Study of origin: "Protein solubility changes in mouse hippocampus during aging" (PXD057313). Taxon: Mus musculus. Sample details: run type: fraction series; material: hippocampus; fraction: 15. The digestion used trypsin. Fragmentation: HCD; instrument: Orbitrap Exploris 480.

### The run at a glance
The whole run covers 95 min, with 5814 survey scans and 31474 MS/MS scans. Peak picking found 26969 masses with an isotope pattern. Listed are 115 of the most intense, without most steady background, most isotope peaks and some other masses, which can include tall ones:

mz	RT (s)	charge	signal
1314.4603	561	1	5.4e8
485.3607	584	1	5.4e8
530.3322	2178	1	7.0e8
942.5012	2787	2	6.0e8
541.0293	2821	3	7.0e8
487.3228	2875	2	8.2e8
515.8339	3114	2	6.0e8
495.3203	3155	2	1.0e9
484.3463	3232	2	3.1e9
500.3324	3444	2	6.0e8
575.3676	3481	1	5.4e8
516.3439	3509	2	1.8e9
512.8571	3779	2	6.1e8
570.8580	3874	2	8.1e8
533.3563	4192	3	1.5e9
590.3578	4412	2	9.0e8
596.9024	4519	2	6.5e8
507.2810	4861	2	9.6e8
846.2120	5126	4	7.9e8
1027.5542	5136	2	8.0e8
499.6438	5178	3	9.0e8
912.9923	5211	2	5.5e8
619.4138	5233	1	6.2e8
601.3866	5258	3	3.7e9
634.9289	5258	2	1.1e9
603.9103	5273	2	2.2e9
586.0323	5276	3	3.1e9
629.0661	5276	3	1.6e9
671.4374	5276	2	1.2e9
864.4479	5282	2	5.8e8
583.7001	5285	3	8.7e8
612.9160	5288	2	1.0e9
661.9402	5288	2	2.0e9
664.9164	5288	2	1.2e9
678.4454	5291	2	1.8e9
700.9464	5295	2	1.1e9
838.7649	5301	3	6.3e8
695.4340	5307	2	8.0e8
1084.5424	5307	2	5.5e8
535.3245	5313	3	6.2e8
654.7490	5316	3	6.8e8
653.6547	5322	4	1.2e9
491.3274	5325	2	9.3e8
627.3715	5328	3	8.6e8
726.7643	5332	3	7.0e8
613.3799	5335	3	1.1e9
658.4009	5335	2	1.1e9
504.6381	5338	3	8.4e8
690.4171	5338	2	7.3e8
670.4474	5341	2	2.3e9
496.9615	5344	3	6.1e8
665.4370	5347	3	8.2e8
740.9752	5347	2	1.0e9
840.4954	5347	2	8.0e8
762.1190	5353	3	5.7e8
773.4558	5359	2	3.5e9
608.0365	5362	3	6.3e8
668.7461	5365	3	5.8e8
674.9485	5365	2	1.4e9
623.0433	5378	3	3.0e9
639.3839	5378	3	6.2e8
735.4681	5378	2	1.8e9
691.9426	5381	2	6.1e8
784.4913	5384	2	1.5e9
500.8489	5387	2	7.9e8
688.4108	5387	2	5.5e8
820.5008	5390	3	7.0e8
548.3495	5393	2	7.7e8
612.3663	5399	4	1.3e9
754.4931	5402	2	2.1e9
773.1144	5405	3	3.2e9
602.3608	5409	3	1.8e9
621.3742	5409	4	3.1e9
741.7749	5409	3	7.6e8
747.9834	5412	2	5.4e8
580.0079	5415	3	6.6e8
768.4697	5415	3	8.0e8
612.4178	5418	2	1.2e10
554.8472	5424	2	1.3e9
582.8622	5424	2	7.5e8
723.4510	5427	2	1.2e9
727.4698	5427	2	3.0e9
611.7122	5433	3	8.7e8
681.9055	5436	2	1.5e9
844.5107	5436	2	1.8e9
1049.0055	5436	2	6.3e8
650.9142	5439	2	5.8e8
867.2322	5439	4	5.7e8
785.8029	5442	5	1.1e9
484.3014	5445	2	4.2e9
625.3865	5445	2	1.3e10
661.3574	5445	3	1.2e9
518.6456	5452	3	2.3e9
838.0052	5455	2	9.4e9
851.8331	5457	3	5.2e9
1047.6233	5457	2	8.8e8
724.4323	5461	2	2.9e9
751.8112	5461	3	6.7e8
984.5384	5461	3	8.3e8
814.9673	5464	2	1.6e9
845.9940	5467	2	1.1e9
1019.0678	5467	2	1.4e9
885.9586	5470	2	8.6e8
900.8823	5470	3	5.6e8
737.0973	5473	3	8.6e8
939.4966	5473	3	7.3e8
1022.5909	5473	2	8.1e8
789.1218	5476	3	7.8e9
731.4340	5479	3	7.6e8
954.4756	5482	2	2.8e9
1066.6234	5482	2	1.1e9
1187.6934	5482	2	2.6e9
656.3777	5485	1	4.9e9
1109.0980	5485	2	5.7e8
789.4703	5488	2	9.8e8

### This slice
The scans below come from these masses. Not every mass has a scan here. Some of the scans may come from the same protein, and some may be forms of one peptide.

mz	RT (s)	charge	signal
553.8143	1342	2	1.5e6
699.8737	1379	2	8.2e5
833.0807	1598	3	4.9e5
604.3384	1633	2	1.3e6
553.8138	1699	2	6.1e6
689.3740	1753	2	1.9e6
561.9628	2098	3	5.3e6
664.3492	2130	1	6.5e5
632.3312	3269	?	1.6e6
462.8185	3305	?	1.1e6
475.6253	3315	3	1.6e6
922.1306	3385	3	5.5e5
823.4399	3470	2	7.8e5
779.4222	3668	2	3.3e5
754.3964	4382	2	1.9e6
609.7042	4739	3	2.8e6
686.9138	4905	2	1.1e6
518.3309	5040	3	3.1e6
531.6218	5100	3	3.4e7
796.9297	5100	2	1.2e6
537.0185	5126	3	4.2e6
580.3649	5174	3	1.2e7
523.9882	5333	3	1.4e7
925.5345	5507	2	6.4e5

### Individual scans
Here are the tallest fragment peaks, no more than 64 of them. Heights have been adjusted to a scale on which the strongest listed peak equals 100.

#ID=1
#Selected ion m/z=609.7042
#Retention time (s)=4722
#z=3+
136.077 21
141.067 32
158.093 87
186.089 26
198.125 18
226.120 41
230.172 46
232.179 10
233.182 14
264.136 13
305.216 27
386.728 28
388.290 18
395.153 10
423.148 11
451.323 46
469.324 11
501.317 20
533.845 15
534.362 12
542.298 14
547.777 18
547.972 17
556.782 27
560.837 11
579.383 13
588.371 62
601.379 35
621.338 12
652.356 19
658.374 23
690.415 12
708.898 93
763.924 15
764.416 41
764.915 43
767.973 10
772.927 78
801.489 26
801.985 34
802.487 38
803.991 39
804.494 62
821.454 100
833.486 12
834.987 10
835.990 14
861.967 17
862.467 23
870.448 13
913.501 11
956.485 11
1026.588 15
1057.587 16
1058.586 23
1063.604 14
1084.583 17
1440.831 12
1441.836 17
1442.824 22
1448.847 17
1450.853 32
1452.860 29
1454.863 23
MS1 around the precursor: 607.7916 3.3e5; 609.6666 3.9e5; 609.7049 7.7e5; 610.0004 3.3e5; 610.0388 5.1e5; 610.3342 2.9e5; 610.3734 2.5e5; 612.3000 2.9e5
ID: no peptide assigned

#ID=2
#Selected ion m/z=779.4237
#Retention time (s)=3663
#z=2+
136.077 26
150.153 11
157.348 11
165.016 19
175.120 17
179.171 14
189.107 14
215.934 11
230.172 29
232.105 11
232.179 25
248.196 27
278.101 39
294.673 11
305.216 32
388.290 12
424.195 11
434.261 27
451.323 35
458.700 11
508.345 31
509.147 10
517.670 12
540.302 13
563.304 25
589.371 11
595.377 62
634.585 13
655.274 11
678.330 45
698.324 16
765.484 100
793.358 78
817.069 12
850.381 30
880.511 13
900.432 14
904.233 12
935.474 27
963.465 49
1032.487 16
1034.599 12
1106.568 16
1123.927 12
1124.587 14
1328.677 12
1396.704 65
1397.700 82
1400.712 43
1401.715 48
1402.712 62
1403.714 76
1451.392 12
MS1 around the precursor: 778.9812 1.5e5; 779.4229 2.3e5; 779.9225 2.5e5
ID: [+304.2071]-EEDDGLSGK[+304.2071] [99%]
Protein: Arginine-glutamic acid dipeptide repeats protein (Rere, Q80TZ9)
Peak identities: 451.323 -> y1, 508.345 -> y2, 595.377 -> y3, 765.484 -> y5, 880.511 -> y6, 1124.587 -> y8, 434.261 -> b1, 563.304 -> b2, 678.330 -> b3, 793.358 -> b4, 850.381 -> b5, 963.465 -> b6, 1106.568 -> y8-H2O, 1032.487 -> b7-H2O, 935.474 -> a6, 305.216 -> cleaved tag

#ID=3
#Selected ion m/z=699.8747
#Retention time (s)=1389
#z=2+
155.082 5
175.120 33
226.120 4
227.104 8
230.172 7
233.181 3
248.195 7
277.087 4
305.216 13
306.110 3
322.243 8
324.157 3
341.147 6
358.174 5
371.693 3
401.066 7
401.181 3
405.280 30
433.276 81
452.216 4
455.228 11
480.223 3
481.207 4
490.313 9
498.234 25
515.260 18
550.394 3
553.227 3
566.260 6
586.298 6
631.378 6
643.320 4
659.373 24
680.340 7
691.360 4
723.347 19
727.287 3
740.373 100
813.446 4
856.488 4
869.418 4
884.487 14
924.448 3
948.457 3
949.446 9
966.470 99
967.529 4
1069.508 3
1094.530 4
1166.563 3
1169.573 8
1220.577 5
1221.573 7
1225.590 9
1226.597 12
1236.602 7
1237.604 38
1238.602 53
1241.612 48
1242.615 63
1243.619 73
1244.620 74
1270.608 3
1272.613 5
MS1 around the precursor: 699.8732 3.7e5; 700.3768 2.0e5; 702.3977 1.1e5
ID: [+304.2071]-QPEPGAPGGER [99%]
Protein: Proton myo-inositol cotransporter (Slc2a13, Q3UHK1)
Peak identities: 175.120 -> y1, 515.260 -> y5, 586.298 -> y6, 643.320 -> y7, 740.373 -> y8, 869.418 -> y9, 966.470 -> y10, 433.276 -> b1, 659.373 -> b3, 813.446 -> b5, 884.487 -> b6, 401.181 -> y4-NH3, 498.234 -> y5-NH3, 723.347 -> y8-NH3, 948.457 -> y10-H2O, 949.446 -> y10-NH3, 405.280 -> a1, 631.378 -> a3, 856.488 -> a6, 691.360 -> precursor-NH3++, 155.082 -> PG internal, 226.120 -> PGA internal, 227.104 -> PE internal, 324.157 -> PEP internal, 341.147 -> PGGE internal, 452.216 -> PEPGA internal, 305.216 -> cleaved tag

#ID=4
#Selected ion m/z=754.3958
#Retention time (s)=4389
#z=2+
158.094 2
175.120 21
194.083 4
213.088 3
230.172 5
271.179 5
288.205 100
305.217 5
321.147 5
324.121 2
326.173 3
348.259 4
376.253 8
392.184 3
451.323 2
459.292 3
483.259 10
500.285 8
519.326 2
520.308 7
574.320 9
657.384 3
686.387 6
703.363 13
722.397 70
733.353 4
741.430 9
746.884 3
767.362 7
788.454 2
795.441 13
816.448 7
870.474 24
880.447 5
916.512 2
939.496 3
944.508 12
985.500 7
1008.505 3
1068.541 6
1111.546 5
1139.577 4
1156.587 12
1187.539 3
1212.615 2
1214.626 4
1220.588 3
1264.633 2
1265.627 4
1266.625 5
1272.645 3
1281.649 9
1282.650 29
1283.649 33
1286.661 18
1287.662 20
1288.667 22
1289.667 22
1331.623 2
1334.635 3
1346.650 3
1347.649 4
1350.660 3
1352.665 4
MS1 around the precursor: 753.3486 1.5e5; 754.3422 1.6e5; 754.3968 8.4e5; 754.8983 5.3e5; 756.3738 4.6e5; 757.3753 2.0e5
ID: [+304.2071]-AM[+15.9949]DEIQPDLR [99%]
Protein: Vacuolar protein sorting-associated protein 28 homolog (Vps28, Q9D1C8)
Peak identities: 175.120 -> y1, 288.205 -> y2, 500.285 -> y4, 741.430 -> y6, 870.474 -> y7, 985.500 -> y8, 376.253 -> b1, 767.362 -> b4, 880.447 -> b5, 1008.505 -> b6, 1220.588 -> b8, 158.094 -> y1-NH3, 271.179 -> y2-NH3, 483.259 -> y4-NH3, 1068.541 -> y9-CH4SO, 459.292 -> b2-CH4SO, 574.320 -> b3-CH4SO, 703.363 -> b4-CH4SO, 816.448 -> b5-CH4SO, 944.508 -> b6-CH4SO, 1156.587 -> b8-CH4SO, 348.259 -> a1, 722.397 -> precursor-CH4SO++, 326.173 -> PDL internal, 305.217 -> cleaved tag

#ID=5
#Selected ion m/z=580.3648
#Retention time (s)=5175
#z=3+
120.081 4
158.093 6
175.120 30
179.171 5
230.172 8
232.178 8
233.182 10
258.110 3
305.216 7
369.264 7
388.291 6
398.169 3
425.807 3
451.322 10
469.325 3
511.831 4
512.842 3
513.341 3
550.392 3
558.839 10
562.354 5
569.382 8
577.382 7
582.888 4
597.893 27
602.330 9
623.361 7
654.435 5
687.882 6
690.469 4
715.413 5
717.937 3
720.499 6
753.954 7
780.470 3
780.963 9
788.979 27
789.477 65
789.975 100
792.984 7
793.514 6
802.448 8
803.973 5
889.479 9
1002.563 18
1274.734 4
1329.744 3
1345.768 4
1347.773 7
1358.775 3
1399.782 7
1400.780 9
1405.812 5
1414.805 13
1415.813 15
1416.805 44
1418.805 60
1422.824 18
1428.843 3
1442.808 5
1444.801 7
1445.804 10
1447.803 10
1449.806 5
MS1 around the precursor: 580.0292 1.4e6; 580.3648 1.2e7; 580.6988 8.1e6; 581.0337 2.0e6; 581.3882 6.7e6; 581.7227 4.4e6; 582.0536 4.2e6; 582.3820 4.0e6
ID: [+304.2071]-K[+304.2071]LSSIGIQER [99%]
Protein: a variant or close relative of Disks large-associated protein 4 (Dlgap4, B1AZP2)
Peak identities: 175.120 -> y1, 602.330 -> y5, 715.413 -> y6, 802.448 -> y7, 889.479 -> y8, 1002.563 -> y9, 369.264 -> b1++, 425.807 -> b2++, 469.325 -> b3++, 512.842 -> b4++, 569.382 -> b5++, 597.893 -> b6++, 654.435 -> b7++, 158.093 -> y1-NH3, 305.216 -> cleaved tag, 513.341 -> b4++ isotope

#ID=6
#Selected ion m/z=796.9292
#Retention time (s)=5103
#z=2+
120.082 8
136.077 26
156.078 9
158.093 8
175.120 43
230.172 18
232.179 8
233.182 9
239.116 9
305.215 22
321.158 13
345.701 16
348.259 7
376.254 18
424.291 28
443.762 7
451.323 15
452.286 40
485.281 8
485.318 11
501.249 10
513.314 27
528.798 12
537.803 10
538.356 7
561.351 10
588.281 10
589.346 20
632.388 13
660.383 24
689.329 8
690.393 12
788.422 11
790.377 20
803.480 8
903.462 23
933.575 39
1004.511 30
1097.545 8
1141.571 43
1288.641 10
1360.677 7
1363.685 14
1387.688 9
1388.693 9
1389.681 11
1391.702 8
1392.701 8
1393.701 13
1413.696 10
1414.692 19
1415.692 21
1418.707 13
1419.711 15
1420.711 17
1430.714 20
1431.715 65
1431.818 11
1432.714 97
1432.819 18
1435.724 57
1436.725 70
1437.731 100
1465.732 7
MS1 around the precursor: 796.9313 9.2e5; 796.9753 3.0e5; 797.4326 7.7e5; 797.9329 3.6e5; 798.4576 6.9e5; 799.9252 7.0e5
ID: [+304.2071]-FHTITTSYYR [99%]
Protein: Ras-related protein Rab-10 (Rab10, P61027)
Peak identities: 175.120 -> y1, 501.249 -> y3, 588.281 -> y4, 689.329 -> y5, 790.377 -> y6, 903.462 -> y7, 1004.511 -> y8, 1141.571 -> y9, 452.286 -> b1, 589.346 -> b2, 690.393 -> b3, 803.480 -> b4, 158.093 -> y1-NH3, 321.158 -> y2-NH3, 443.762 -> b5-H2O++, 537.803 -> b7-H2O++, 424.291 -> a1, 561.351 -> a2, 788.422 -> precursor-NH3++, 120.082 -> immonium F, 136.077 -> immonium Y, 305.215 -> cleaved tag

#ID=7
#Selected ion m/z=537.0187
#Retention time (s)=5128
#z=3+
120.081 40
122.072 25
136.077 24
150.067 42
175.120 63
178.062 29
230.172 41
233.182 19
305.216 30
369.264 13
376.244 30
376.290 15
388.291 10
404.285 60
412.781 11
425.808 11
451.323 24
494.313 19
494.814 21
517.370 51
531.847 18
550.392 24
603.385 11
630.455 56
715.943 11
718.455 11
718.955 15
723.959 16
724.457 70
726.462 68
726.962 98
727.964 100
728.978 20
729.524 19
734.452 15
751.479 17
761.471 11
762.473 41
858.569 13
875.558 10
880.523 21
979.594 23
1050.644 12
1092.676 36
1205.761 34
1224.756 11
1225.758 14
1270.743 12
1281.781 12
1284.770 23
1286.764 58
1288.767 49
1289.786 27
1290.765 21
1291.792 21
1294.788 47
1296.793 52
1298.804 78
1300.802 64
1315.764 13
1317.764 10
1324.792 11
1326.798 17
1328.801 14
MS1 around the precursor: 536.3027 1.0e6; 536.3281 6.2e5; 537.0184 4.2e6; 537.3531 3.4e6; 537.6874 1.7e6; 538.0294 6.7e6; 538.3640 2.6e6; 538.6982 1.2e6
ID: [+304.2071]-VILVEGSK[+304.2071]R [99%]
Protein: Protoporphyrinogen oxidase (Ppox, P51175)
Peak identities: 175.120 -> y1, 751.479 -> y4, 376.244 -> y4++, 880.523 -> y5, 979.594 -> y6, 1092.676 -> y7, 1205.761 -> y8, 603.385 -> y8++, 404.285 -> b1, 517.370 -> b2, 630.455 -> b3, 729.524 -> b4, 858.569 -> b5, 734.452 -> y4-NH3, 376.290 -> a1, 305.216 -> cleaved tag

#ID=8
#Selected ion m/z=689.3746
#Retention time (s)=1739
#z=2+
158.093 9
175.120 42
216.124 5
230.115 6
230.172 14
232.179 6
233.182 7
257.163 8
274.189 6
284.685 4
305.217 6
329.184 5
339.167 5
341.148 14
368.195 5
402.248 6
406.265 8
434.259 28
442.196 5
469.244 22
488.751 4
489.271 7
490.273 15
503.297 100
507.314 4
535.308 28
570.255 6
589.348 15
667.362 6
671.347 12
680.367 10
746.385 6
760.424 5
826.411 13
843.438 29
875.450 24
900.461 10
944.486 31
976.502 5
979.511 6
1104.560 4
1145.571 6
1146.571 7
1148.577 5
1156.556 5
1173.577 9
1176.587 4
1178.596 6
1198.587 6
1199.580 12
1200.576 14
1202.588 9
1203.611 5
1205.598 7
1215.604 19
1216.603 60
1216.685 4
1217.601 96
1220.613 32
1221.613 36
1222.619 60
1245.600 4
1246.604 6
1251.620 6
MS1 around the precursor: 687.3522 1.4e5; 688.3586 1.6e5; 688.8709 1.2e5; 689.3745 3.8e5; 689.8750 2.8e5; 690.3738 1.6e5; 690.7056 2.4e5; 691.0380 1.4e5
ID: [+304.2071]-ETPGADTQVR [99%]
Protein: Voltage-dependent N-type calcium channel subunit alpha-1B (Cacna1b, O55017)
Peak identities: 175.120 -> y1, 274.189 -> y2, 402.248 -> y3, 503.297 -> y4, 746.385 -> y7, 843.438 -> y8, 944.486 -> y9, 434.259 -> b1, 535.308 -> b2, 760.424 -> b5, 875.450 -> b6, 976.502 -> b7, 1104.560 -> b8, 158.093 -> y1-NH3, 257.163 -> y2-NH3, 671.347 -> y6-H2O, 826.411 -> y8-NH3, 406.265 -> a1, 507.314 -> a2, 680.367 -> precursor-H2O++, 329.184 -> TQV internal, 341.148 -> PGAD internal, 442.196 -> PGADT internal, 570.255 -> PGADTQ internal, 305.217 -> cleaved tag

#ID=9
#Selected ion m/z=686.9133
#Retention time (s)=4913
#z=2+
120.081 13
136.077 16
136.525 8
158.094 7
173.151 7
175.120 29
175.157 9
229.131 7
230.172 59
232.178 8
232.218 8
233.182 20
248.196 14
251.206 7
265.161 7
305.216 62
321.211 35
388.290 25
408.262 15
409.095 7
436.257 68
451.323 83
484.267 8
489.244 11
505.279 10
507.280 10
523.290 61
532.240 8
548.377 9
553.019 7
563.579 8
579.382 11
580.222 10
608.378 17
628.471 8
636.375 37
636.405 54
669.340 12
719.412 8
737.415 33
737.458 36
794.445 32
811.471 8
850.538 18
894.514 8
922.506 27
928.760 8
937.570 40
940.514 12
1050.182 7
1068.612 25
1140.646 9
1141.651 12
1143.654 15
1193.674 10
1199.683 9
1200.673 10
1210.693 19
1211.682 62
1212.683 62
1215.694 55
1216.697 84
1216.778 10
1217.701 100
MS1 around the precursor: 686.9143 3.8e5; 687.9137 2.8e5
ID: [+304.2071]-MSLTGQK[+304.2071] [99%]
Protein: X-linked retinitis pigmentosa GTPase regulator (Rpgr, Q9R0X5)
Peak identities: 451.323 -> y1, 579.382 -> y2, 636.405 -> y3, 737.458 -> y4, 850.538 -> y5, 937.570 -> y6, 436.257 -> b1, 523.290 -> b2, 636.375 -> b3, 794.445 -> b5, 922.506 -> b6, 505.279 -> b2-H2O, 719.412 -> b4-H2O, 408.262 -> a1, 608.378 -> a3, 894.514 -> a6, 305.216 -> cleaved tag

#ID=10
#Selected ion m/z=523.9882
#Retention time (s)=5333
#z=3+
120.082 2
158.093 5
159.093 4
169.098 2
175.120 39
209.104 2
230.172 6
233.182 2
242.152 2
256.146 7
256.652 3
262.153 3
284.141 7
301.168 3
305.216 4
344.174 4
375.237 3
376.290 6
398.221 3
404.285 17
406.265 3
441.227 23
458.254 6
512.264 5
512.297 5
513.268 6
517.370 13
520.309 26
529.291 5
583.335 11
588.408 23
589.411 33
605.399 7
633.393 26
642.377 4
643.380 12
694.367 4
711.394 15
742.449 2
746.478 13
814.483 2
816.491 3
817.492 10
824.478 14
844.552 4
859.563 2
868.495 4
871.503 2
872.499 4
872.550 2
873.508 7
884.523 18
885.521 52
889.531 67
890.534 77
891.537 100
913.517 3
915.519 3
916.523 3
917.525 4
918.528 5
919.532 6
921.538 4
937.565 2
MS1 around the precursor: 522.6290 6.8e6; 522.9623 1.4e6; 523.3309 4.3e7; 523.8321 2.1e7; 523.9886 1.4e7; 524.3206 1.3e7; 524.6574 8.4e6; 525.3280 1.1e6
ID: [+304.2071]-TNLLLQAHLSR [99%]
Protein: U5 small nuclear ribonucleoprotein 200 kDa helicase (Snrnp200, Q6P4T2)
Peak identities: 175.120 -> y1, 262.153 -> y2, 375.237 -> y3, 512.297 -> y4, 256.652 -> y4++, 583.335 -> y5, 711.394 -> y6, 824.478 -> y7, 937.565 -> y8, 406.265 -> b1, 520.309 -> b2, 633.393 -> b3, 746.478 -> b4, 859.563 -> b5, 158.093 -> y1-NH3, 694.367 -> y6-NH3, 605.399 -> a3, 305.216 -> cleaved tag

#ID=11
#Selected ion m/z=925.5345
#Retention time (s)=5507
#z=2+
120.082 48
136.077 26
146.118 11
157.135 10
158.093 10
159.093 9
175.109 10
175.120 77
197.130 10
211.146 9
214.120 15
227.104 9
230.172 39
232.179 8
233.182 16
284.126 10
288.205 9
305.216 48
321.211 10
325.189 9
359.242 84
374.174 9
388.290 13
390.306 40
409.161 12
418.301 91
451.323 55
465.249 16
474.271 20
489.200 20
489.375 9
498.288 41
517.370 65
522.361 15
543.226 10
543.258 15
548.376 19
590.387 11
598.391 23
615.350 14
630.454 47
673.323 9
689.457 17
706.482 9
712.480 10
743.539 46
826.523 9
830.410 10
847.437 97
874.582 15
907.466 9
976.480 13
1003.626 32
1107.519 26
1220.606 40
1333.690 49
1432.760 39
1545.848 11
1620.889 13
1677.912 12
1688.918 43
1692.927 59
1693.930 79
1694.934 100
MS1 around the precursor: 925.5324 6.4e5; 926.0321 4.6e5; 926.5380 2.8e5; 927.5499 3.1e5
ID: [+304.2071]-LVILMEPFEDALR [99%]
Protein: Long-chain-fatty-acid--CoA ligase 6 (Acsl6, Q91WC3)
Peak identities: 175.120 -> y1, 288.205 -> y2, 359.242 -> y3, 474.271 -> y4, 847.437 -> y7, 976.480 -> y8, 1107.519 -> y9, 1220.606 -> y10, 1333.690 -> y11, 1432.760 -> y12, 418.301 -> b1, 517.370 -> b2, 630.454 -> b3, 743.539 -> b4, 874.582 -> b5, 1003.626 -> b6, 158.093 -> y1-NH3, 830.410 -> y7-NH3, 390.306 -> a1, 489.375 -> a2, 227.104 -> EP internal, 374.174 -> LME internal, 489.200 -> PFED internal, 673.323 -> PFEDAL internal, 120.082 -> immonium F, 305.216 -> cleaved tag

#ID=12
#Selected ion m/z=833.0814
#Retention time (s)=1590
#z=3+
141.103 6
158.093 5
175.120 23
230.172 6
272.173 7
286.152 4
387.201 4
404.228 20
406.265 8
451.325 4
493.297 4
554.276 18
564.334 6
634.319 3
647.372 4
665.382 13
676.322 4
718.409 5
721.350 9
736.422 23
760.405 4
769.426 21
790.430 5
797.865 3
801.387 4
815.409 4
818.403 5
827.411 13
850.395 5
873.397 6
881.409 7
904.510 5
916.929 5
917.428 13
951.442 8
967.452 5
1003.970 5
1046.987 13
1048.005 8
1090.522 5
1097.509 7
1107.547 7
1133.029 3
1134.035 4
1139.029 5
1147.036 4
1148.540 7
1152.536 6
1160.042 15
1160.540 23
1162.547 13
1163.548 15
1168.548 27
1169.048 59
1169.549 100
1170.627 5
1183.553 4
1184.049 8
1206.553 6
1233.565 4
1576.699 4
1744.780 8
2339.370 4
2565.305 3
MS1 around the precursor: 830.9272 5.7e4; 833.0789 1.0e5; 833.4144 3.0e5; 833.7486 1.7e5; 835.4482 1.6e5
ID: [+304.2071]-TSATAPAGGEQDRTESTETGAR [99%]
Protein: Voltage-dependent N-type calcium channel subunit alpha-1B (Cacna1b, O55017)
Peak identities: 175.120 -> y1, 404.228 -> y4, 634.319 -> y6, 721.350 -> y7, 850.395 -> y8, 951.442 -> y9, 1107.547 -> y10, 554.276 -> y10++, 881.409 -> y17++, 916.929 -> y18++, 967.452 -> y19++, 406.265 -> b1, 493.297 -> b2, 564.334 -> b3, 665.382 -> b4, 736.422 -> b5, 904.510 -> b7, 158.093 -> y1-NH3, 286.152 -> y3-NH3, 387.201 -> y4-NH3, 1090.522 -> y10-NH3, 1576.699 -> y15-NH3, 1744.780 -> y17-NH3, 647.372 -> b4-H2O, 718.409 -> b5-H2O, 815.409 -> b14-H2O++, 827.411 -> precursor-NH3+++

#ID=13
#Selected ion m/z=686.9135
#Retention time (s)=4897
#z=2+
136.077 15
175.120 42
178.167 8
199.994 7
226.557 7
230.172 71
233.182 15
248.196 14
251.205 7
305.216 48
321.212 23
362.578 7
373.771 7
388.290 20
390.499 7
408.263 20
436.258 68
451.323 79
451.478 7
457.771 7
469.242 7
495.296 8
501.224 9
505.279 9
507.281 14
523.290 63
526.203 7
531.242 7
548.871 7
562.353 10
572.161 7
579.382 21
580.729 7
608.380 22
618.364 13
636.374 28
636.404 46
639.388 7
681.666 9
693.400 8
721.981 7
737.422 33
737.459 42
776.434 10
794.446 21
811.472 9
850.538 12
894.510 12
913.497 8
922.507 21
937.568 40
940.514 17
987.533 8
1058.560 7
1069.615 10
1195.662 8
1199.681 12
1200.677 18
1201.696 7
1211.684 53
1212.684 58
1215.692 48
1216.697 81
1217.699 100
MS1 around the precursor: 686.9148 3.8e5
The same precursor as scan 9 and at about the same time. Recurring here: that scan's b5, b6, y1, y2, y3, y4, y5 and y6.
ID: [+304.2071]-MSLTGQK[+304.2071] [99%]
Protein: X-linked retinitis pigmentosa GTPase regulator (Rpgr, Q9R0X5)
Peak identities: 451.323 -> y1, 579.382 -> y2, 636.404 -> y3, 737.459 -> y4, 850.538 -> y5, 937.568 -> y6, 436.258 -> b1, 523.290 -> b2, 636.374 -> b3, 737.422 -> b4, 794.446 -> b5, 922.507 -> b6, 562.353 -> y2-NH3, 505.279 -> b2-H2O, 618.364 -> b3-H2O, 776.434 -> b5-H2O, 408.263 -> a1, 495.296 -> a2, 608.380 -> a3, 894.510 -> a6, 305.216 -> cleaved tag

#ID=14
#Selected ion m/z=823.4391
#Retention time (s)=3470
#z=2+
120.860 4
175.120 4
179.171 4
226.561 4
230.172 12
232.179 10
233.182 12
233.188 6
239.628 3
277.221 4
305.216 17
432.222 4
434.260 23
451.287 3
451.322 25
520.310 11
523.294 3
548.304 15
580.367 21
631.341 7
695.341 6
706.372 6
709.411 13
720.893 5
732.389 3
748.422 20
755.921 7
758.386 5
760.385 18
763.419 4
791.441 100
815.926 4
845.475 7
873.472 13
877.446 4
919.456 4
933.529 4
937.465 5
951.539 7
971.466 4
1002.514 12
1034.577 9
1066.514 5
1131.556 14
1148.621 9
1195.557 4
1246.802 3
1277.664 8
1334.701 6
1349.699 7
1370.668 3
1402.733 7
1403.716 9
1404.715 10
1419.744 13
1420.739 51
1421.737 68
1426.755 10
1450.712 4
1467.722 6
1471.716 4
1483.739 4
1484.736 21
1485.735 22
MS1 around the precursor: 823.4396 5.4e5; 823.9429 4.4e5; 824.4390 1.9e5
ID: [+304.2071]-ENM[+15.9949]ELEEK[+304.2071] [99%]
Protein: SWI/SNF-related matrix-associated actin-dependent regulator of chromatin subfamily A member 5 (Smarca5, Q91ZW3)
Peak identities: 451.322 -> y1, 580.367 -> y2, 709.411 -> y3, 951.539 -> y5, 434.260 -> b1, 548.304 -> b2, 695.341 -> b3, 937.465 -> b5, 1066.514 -> b6, 1195.557 -> b7, 933.529 -> y5-H2O, 1034.577 -> y6-CH4SO, 1148.621 -> y7-CH4SO, 631.341 -> b3-CH4SO, 760.385 -> b4-CH4SO, 873.472 -> b5-CH4SO, 919.456 -> b5-H2O, 1002.514 -> b6-CH4SO, 1131.556 -> b7-CH4SO, 520.310 -> a2, 791.441 -> precursor-CH4SO++, 305.216 -> cleaved tag

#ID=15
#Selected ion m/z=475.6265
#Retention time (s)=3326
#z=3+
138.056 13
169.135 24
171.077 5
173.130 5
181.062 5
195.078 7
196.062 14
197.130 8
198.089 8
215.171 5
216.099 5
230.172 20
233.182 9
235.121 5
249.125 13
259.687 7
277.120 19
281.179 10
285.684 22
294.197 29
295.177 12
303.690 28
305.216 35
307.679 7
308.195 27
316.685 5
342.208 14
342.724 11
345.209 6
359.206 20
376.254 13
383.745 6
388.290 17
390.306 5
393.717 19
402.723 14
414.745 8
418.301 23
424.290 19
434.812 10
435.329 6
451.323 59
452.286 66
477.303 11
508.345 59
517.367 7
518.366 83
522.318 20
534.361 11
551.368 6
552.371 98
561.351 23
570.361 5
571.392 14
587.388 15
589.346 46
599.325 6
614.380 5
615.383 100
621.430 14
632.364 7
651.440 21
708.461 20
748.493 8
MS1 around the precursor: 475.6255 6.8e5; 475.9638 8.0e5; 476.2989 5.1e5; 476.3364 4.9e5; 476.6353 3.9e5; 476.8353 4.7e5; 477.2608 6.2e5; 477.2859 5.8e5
ID: [+304.2071]-FHQSIGK[+304.2071] [99%]
Protein: Set1/Ash2 histone methyltransferase complex subunit ASH2 (Ash2l, Q91X20)
Peak identities: 451.323 -> y1, 508.345 -> y2, 621.430 -> y3, 708.461 -> y4, 452.286 -> b1, 589.346 -> b2, 295.177 -> b2++, 359.206 -> b3++, 402.723 -> b4++, 393.717 -> b4-H2O++, 424.290 -> a1, 561.351 -> a2, 305.216 -> cleaved tag

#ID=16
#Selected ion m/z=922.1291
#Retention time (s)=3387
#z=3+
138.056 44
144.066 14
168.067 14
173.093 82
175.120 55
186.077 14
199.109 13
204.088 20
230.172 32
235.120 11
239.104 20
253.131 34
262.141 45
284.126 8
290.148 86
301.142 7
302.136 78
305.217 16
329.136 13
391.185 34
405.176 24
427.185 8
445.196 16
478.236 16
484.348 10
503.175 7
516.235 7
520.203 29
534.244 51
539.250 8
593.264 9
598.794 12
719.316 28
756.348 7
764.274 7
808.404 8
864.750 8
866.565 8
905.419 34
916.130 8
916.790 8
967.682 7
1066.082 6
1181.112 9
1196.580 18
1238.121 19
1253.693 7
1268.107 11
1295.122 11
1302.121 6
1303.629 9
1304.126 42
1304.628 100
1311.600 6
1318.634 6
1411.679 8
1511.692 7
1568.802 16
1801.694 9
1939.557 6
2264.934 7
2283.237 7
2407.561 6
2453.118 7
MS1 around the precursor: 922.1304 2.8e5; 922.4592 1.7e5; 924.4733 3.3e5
ID: [+304.2071]-K[+304.2071]EEEEAEDK[+304.2071]EDDDDR [99%]
Protein: Calreticulin (Calr, P14211)
Peak identities: 175.120 -> y1, 290.148 -> y2, 405.176 -> y3, 520.203 -> y4, 764.274 -> y6, 1196.580 -> y7, 598.794 -> y7++, 1311.600 -> y8, 1511.692 -> y10, 756.348 -> y10++, 866.565 -> b2, 1253.693 -> b5, 1568.802 -> b8, 1238.121 -> b13++, 503.175 -> y4-NH3, 916.130 -> precursor-H2O+++, 305.217 -> cleaved tag

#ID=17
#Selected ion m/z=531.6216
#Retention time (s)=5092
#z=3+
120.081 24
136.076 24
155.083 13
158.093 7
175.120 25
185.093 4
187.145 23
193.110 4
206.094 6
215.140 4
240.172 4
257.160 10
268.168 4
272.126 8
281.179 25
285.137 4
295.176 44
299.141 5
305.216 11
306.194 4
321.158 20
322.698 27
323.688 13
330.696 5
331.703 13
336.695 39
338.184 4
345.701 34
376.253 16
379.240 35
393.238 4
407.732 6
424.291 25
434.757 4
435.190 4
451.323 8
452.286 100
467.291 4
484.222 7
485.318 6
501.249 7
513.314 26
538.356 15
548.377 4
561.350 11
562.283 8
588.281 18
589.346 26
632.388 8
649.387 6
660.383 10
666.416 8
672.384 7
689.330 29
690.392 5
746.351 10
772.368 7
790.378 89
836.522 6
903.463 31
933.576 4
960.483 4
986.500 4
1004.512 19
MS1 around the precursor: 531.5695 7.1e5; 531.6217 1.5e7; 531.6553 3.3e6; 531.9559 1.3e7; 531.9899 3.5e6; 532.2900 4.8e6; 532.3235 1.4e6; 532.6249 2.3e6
The same neutral mass as scan 6, at another charge and at about the same time. Shared peaks include scan 6's b3, y1, y3, y4, y5, y6, y7 and y8.
ID: [+304.2071]-FHTITTSYYR [99%]
Protein: Ras-related protein Rab-10 (Rab10, P61027)
Peak identities: 175.120 -> y1, 338.184 -> y2, 501.249 -> y3, 588.281 -> y4, 689.330 -> y5, 790.378 -> y6, 903.463 -> y7, 1004.512 -> y8, 452.286 -> b1, 589.346 -> b2, 295.176 -> b2++, 690.392 -> b3, 345.701 -> b3++, 158.093 -> y1-NH3, 321.158 -> y2-NH3, 484.222 -> y3-NH3, 772.368 -> y6-H2O, 986.500 -> y8-H2O, 562.283 -> y9-H2O++, 672.384 -> b3-H2O, 336.695 -> b3-H2O++, 393.238 -> b4-H2O++, 424.291 -> a1, 561.350 -> a2, 187.145 -> TI-CO internal, 215.140 -> TI internal, 120.081 -> immonium F, 136.076 -> immonium Y, 305.216 -> cleaved tag
Probably mixed in: [+304.2071]-AHFPGLQSK[+304.2071] (3+), giving 451.323 -> y1, 513.314 -> b2, 538.356 -> y2, 660.383 -> b3, 666.416 -> y3, 836.522 -> y5, 933.576 -> y6

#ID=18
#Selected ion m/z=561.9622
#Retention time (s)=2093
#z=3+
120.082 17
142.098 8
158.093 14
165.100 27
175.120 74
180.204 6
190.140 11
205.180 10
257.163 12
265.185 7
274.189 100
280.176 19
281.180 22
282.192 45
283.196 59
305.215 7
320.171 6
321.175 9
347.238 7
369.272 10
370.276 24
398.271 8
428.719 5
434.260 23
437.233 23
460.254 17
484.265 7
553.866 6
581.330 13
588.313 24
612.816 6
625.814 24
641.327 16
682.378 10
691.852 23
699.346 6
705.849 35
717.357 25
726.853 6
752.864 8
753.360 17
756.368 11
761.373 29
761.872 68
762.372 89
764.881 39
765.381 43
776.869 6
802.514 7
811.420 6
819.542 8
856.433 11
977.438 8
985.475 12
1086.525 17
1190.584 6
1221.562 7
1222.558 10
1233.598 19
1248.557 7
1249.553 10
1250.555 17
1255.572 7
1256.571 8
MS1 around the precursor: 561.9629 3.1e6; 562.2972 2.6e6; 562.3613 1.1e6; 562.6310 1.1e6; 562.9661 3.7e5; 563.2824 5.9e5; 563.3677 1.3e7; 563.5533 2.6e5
ID: [+304.2071]-EFTEREQGEVR [99%]
Protein: Ubiquitin carboxyl-terminal hydrolase isozyme L1 (Uchl1, Q9R0P9)
Peak identities: 175.120 -> y1, 274.189 -> y2, 460.254 -> y4, 588.313 -> y5, 717.357 -> y6, 437.233 -> y7++, 625.814 -> y10++, 434.260 -> b1, 581.330 -> b2, 682.378 -> b3, 811.420 -> b4, 484.265 -> b5++, 612.816 -> b7++, 641.327 -> b8++, 705.849 -> b9++, 158.093 -> y1-NH3, 257.163 -> y2-NH3, 699.346 -> y6-H2O, 856.433 -> y7-NH3, 428.719 -> y7-NH3++, 985.475 -> y8-NH3, 1086.525 -> y9-NH3, 1233.598 -> y10-NH3, 120.082 -> immonium F, 305.215 -> cleaved tag

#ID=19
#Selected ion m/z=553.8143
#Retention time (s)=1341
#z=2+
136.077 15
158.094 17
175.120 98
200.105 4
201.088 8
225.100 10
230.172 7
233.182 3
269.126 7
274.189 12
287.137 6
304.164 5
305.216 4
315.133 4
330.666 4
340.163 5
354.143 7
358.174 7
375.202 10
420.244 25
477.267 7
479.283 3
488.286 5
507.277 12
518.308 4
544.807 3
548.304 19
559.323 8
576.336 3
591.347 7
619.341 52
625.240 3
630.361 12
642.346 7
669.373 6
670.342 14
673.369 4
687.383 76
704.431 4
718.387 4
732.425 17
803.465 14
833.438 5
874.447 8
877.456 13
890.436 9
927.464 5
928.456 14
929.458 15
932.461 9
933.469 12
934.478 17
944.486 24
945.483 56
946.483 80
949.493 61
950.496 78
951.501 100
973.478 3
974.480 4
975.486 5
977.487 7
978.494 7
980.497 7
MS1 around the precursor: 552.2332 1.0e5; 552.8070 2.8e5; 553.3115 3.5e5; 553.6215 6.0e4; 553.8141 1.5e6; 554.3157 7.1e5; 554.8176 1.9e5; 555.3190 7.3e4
ID: [+304.2071]-DQAIAER [99%]
Protein: Abscission/NoCut checkpoint regulator (Zfyve19, Q9DAZ9)
Peak identities: 175.120 -> y1, 304.164 -> y2, 375.202 -> y3, 488.286 -> y4, 559.323 -> y5, 687.383 -> y6, 420.244 -> b1, 548.304 -> b2, 619.341 -> b3, 732.425 -> b4, 803.465 -> b5, 158.094 -> y1-NH3, 287.137 -> y2-NH3, 358.174 -> y3-NH3, 669.373 -> y6-H2O, 591.347 -> a3, 704.431 -> a4, 544.807 -> precursor-H2O++, 305.216 -> cleaved tag

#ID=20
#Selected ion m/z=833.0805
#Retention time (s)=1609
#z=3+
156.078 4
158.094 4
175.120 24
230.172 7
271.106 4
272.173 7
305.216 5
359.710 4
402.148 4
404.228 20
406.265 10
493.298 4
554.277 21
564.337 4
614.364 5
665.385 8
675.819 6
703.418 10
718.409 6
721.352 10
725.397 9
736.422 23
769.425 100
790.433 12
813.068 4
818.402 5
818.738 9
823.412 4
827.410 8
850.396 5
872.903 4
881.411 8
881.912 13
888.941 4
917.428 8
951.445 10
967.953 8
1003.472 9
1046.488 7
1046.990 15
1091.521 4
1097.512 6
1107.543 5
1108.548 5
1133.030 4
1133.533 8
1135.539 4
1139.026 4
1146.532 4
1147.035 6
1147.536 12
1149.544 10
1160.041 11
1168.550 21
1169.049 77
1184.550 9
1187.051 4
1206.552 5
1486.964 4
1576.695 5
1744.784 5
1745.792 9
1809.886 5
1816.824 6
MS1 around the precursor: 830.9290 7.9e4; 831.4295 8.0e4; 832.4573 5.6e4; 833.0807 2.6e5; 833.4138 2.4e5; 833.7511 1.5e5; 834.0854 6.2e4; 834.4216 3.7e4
The same precursor as scan 12 and at about the same time. Recurring here: scan 12's y1, y4, y7, y8, y9, y10, y10++ and y17++.
ID: [+304.2071]-TSATAPAGGEQDRTESTETGAR [99%]
Protein: Voltage-dependent N-type calcium channel subunit alpha-1B (Cacna1b, O55017)
Peak identities: 175.120 -> y1, 404.228 -> y4, 721.352 -> y7, 850.396 -> y8, 951.445 -> y9, 1107.543 -> y10, 554.277 -> y10++, 675.819 -> y12++, 881.411 -> y17++, 1046.488 -> y21++, 406.265 -> b1, 493.298 -> b2, 564.337 -> b3, 665.385 -> b4, 736.422 -> b5, 888.941 -> b15++, 158.094 -> y1-NH3, 1576.695 -> y15-NH3, 1744.784 -> y17-NH3, 872.903 -> y17-NH3++, 718.409 -> b5-H2O, 827.410 -> precursor-NH3+++, 305.216 -> cleaved tag, 881.912 -> y17++ isotope, 1046.990 -> y21++ isotope, 1108.548 -> y10 isotope, 1745.792 -> y17-NH3 isotope

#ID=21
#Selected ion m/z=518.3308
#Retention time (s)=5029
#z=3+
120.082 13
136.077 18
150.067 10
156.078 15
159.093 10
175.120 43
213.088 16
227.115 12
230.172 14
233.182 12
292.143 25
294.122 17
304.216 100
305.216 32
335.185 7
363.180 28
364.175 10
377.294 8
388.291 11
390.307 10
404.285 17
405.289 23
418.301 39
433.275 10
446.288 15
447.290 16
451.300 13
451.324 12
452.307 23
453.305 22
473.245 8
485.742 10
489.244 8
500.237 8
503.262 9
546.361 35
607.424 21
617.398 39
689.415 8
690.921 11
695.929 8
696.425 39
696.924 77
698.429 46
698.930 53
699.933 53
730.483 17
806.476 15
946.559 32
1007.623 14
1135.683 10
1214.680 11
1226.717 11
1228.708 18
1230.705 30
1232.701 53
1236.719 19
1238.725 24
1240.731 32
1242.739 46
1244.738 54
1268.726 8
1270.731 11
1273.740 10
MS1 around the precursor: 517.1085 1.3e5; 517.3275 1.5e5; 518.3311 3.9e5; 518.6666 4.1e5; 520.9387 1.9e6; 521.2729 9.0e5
ID: [+304.2071]-LQAITDK[+304.2071]R [99%]
Protein: Palmdelphin (Palmd, Q9JHU2)
Peak identities: 175.120 -> y1, 607.424 -> y2, 304.216 -> y2++, 1007.623 -> y6, 1135.683 -> y7, 418.301 -> b1, 546.361 -> b2, 617.398 -> b3, 730.483 -> b4, 946.559 -> b6, 806.476 -> y4-NH3, 390.307 -> a1, 305.216 -> cleaved tag

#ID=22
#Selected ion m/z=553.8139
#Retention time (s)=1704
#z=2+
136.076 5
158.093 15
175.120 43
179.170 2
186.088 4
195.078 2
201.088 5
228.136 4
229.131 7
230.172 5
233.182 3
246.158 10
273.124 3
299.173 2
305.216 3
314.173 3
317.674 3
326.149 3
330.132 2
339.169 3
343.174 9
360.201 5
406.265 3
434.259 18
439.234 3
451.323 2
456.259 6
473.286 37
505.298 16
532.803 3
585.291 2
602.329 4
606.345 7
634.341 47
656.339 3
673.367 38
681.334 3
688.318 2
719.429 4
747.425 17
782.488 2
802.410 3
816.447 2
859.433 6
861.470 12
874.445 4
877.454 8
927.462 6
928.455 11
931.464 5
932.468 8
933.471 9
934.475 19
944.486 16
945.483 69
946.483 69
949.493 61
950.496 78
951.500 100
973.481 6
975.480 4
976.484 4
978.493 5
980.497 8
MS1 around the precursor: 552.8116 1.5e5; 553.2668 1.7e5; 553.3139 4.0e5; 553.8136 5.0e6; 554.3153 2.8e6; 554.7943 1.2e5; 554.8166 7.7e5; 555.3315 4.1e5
ID: [+304.2071]-EAELNAR [99%]
Protein: Laminin subunit gamma-1 (Lamc1, P02468) (or a close relative)
Peak identities: 175.120 -> y1, 246.158 -> y2, 360.201 -> y3, 473.286 -> y4, 602.329 -> y5, 673.367 -> y6, 434.259 -> b1, 505.298 -> b2, 634.341 -> b3, 747.425 -> b4, 861.470 -> b5, 158.093 -> y1-NH3, 229.131 -> y2-NH3, 343.174 -> y3-NH3, 456.259 -> y4-NH3, 656.339 -> y6-NH3, 406.265 -> a1, 606.345 -> a3, 719.429 -> a4, 299.173 -> LNA internal, 314.173 -> AEL internal, 305.216 -> cleaved tag

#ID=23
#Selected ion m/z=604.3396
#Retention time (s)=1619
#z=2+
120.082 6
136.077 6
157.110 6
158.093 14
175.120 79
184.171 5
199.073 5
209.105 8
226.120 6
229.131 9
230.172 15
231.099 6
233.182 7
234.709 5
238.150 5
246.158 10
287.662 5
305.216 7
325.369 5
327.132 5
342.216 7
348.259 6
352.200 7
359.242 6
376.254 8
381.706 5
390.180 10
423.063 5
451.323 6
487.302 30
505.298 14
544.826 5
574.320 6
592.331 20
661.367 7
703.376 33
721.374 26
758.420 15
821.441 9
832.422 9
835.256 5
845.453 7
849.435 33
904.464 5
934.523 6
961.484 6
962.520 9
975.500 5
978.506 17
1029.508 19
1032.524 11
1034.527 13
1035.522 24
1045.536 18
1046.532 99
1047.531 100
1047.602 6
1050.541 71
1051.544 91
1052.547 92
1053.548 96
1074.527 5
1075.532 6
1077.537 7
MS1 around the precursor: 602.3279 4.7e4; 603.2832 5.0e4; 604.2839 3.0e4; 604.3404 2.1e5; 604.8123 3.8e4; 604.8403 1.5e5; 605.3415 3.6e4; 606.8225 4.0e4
ID: [+304.2071]-AESEQLAR [99%]
Protein: Rho-associated protein kinase 1 (Rock1, P70335)
Peak identities: 175.120 -> y1, 246.158 -> y2, 359.242 -> y3, 487.302 -> y4, 703.376 -> y6, 832.422 -> y7, 376.254 -> b1, 505.298 -> b2, 592.331 -> b3, 721.374 -> b4, 849.435 -> b5, 962.520 -> b6, 157.110 -> y1-H2O, 158.093 -> y1-NH3, 229.131 -> y2-NH3, 342.216 -> y3-NH3, 574.320 -> b3-H2O, 348.259 -> a1, 821.441 -> a5, 934.523 -> a6, 305.216 -> cleaved tag

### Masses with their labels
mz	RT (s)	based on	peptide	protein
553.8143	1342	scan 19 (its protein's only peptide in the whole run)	[+304.2071]-DQAIAER	Zfyve19 (rests on one peptide)
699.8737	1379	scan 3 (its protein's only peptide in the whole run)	[+304.2071]-QPEPGAPGGER	Slc2a13 (rests on one peptide)
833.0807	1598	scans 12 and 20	[+304.2071]-TSATAPAGGEQDRTESTETGAR	Cacna1b
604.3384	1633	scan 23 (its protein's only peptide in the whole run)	[+304.2071]-AESEQLAR	Rock1 (rests on one peptide)
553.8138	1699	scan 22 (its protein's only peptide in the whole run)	[+304.2071]-EAELNAR	Lamc1 (or a close relative) (rests on one peptide)
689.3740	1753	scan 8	[+304.2071]-ETPGADTQVR	Cacna1b
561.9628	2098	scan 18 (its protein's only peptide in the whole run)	[+304.2071]-EFTEREQGEVR	Uchl1 (rests on one peptide)
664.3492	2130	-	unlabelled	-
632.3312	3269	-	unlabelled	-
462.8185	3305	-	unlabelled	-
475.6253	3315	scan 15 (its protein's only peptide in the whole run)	[+304.2071]-FHQSIGK[+304.2071]	Ash2l (rests on one peptide)
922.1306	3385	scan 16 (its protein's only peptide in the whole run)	[+304.2071]-K[+304.2071]EEEEAEDK[+304.2071]EDDDDR	Calr (rests on one peptide)
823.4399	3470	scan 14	[+304.2071]-ENM[+15.9949]ELEEK[+304.2071]	Smarca5
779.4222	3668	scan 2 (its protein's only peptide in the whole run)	[+304.2071]-EEDDGLSGK[+304.2071]	Rere (rests on one peptide)
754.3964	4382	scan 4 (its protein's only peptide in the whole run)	[+304.2071]-AM[+15.9949]DEIQPDLR	Vps28 (rests on one peptide)
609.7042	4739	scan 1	unlabelled	-
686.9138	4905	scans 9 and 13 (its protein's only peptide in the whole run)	[+304.2071]-MSLTGQK[+304.2071]	Rpgr (rests on one peptide)
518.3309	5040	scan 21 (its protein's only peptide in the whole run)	[+304.2071]-LQAITDK[+304.2071]R	Palmd (rests on one peptide)
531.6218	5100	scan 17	[+304.2071]-FHTITTSYYR	Rab10
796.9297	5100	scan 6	[+304.2071]-FHTITTSYYR	Rab10
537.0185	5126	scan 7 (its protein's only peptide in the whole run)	[+304.2071]-VILVEGSK[+304.2071]R	Ppox (rests on one peptide)
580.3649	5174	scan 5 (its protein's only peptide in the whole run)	[+304.2071]-K[+304.2071]LSSIGIQER	a variant or close relative of Dlgap4 (rests on one peptide)
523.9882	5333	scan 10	[+304.2071]-TNLLLQAHLSR	Snrnp200
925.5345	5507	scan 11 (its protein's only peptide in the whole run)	[+304.2071]-LVILMEPFEDALR	Acsl6 (rests on one peptide)

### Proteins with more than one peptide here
- Scans 8, 12 and 20: 2 peptides of Voltage-dependent N-type calcium channel subunit alpha-1B (Cacna1b, O55017). These scans cover residues 860-881 and 894-903 of its 2327 residues.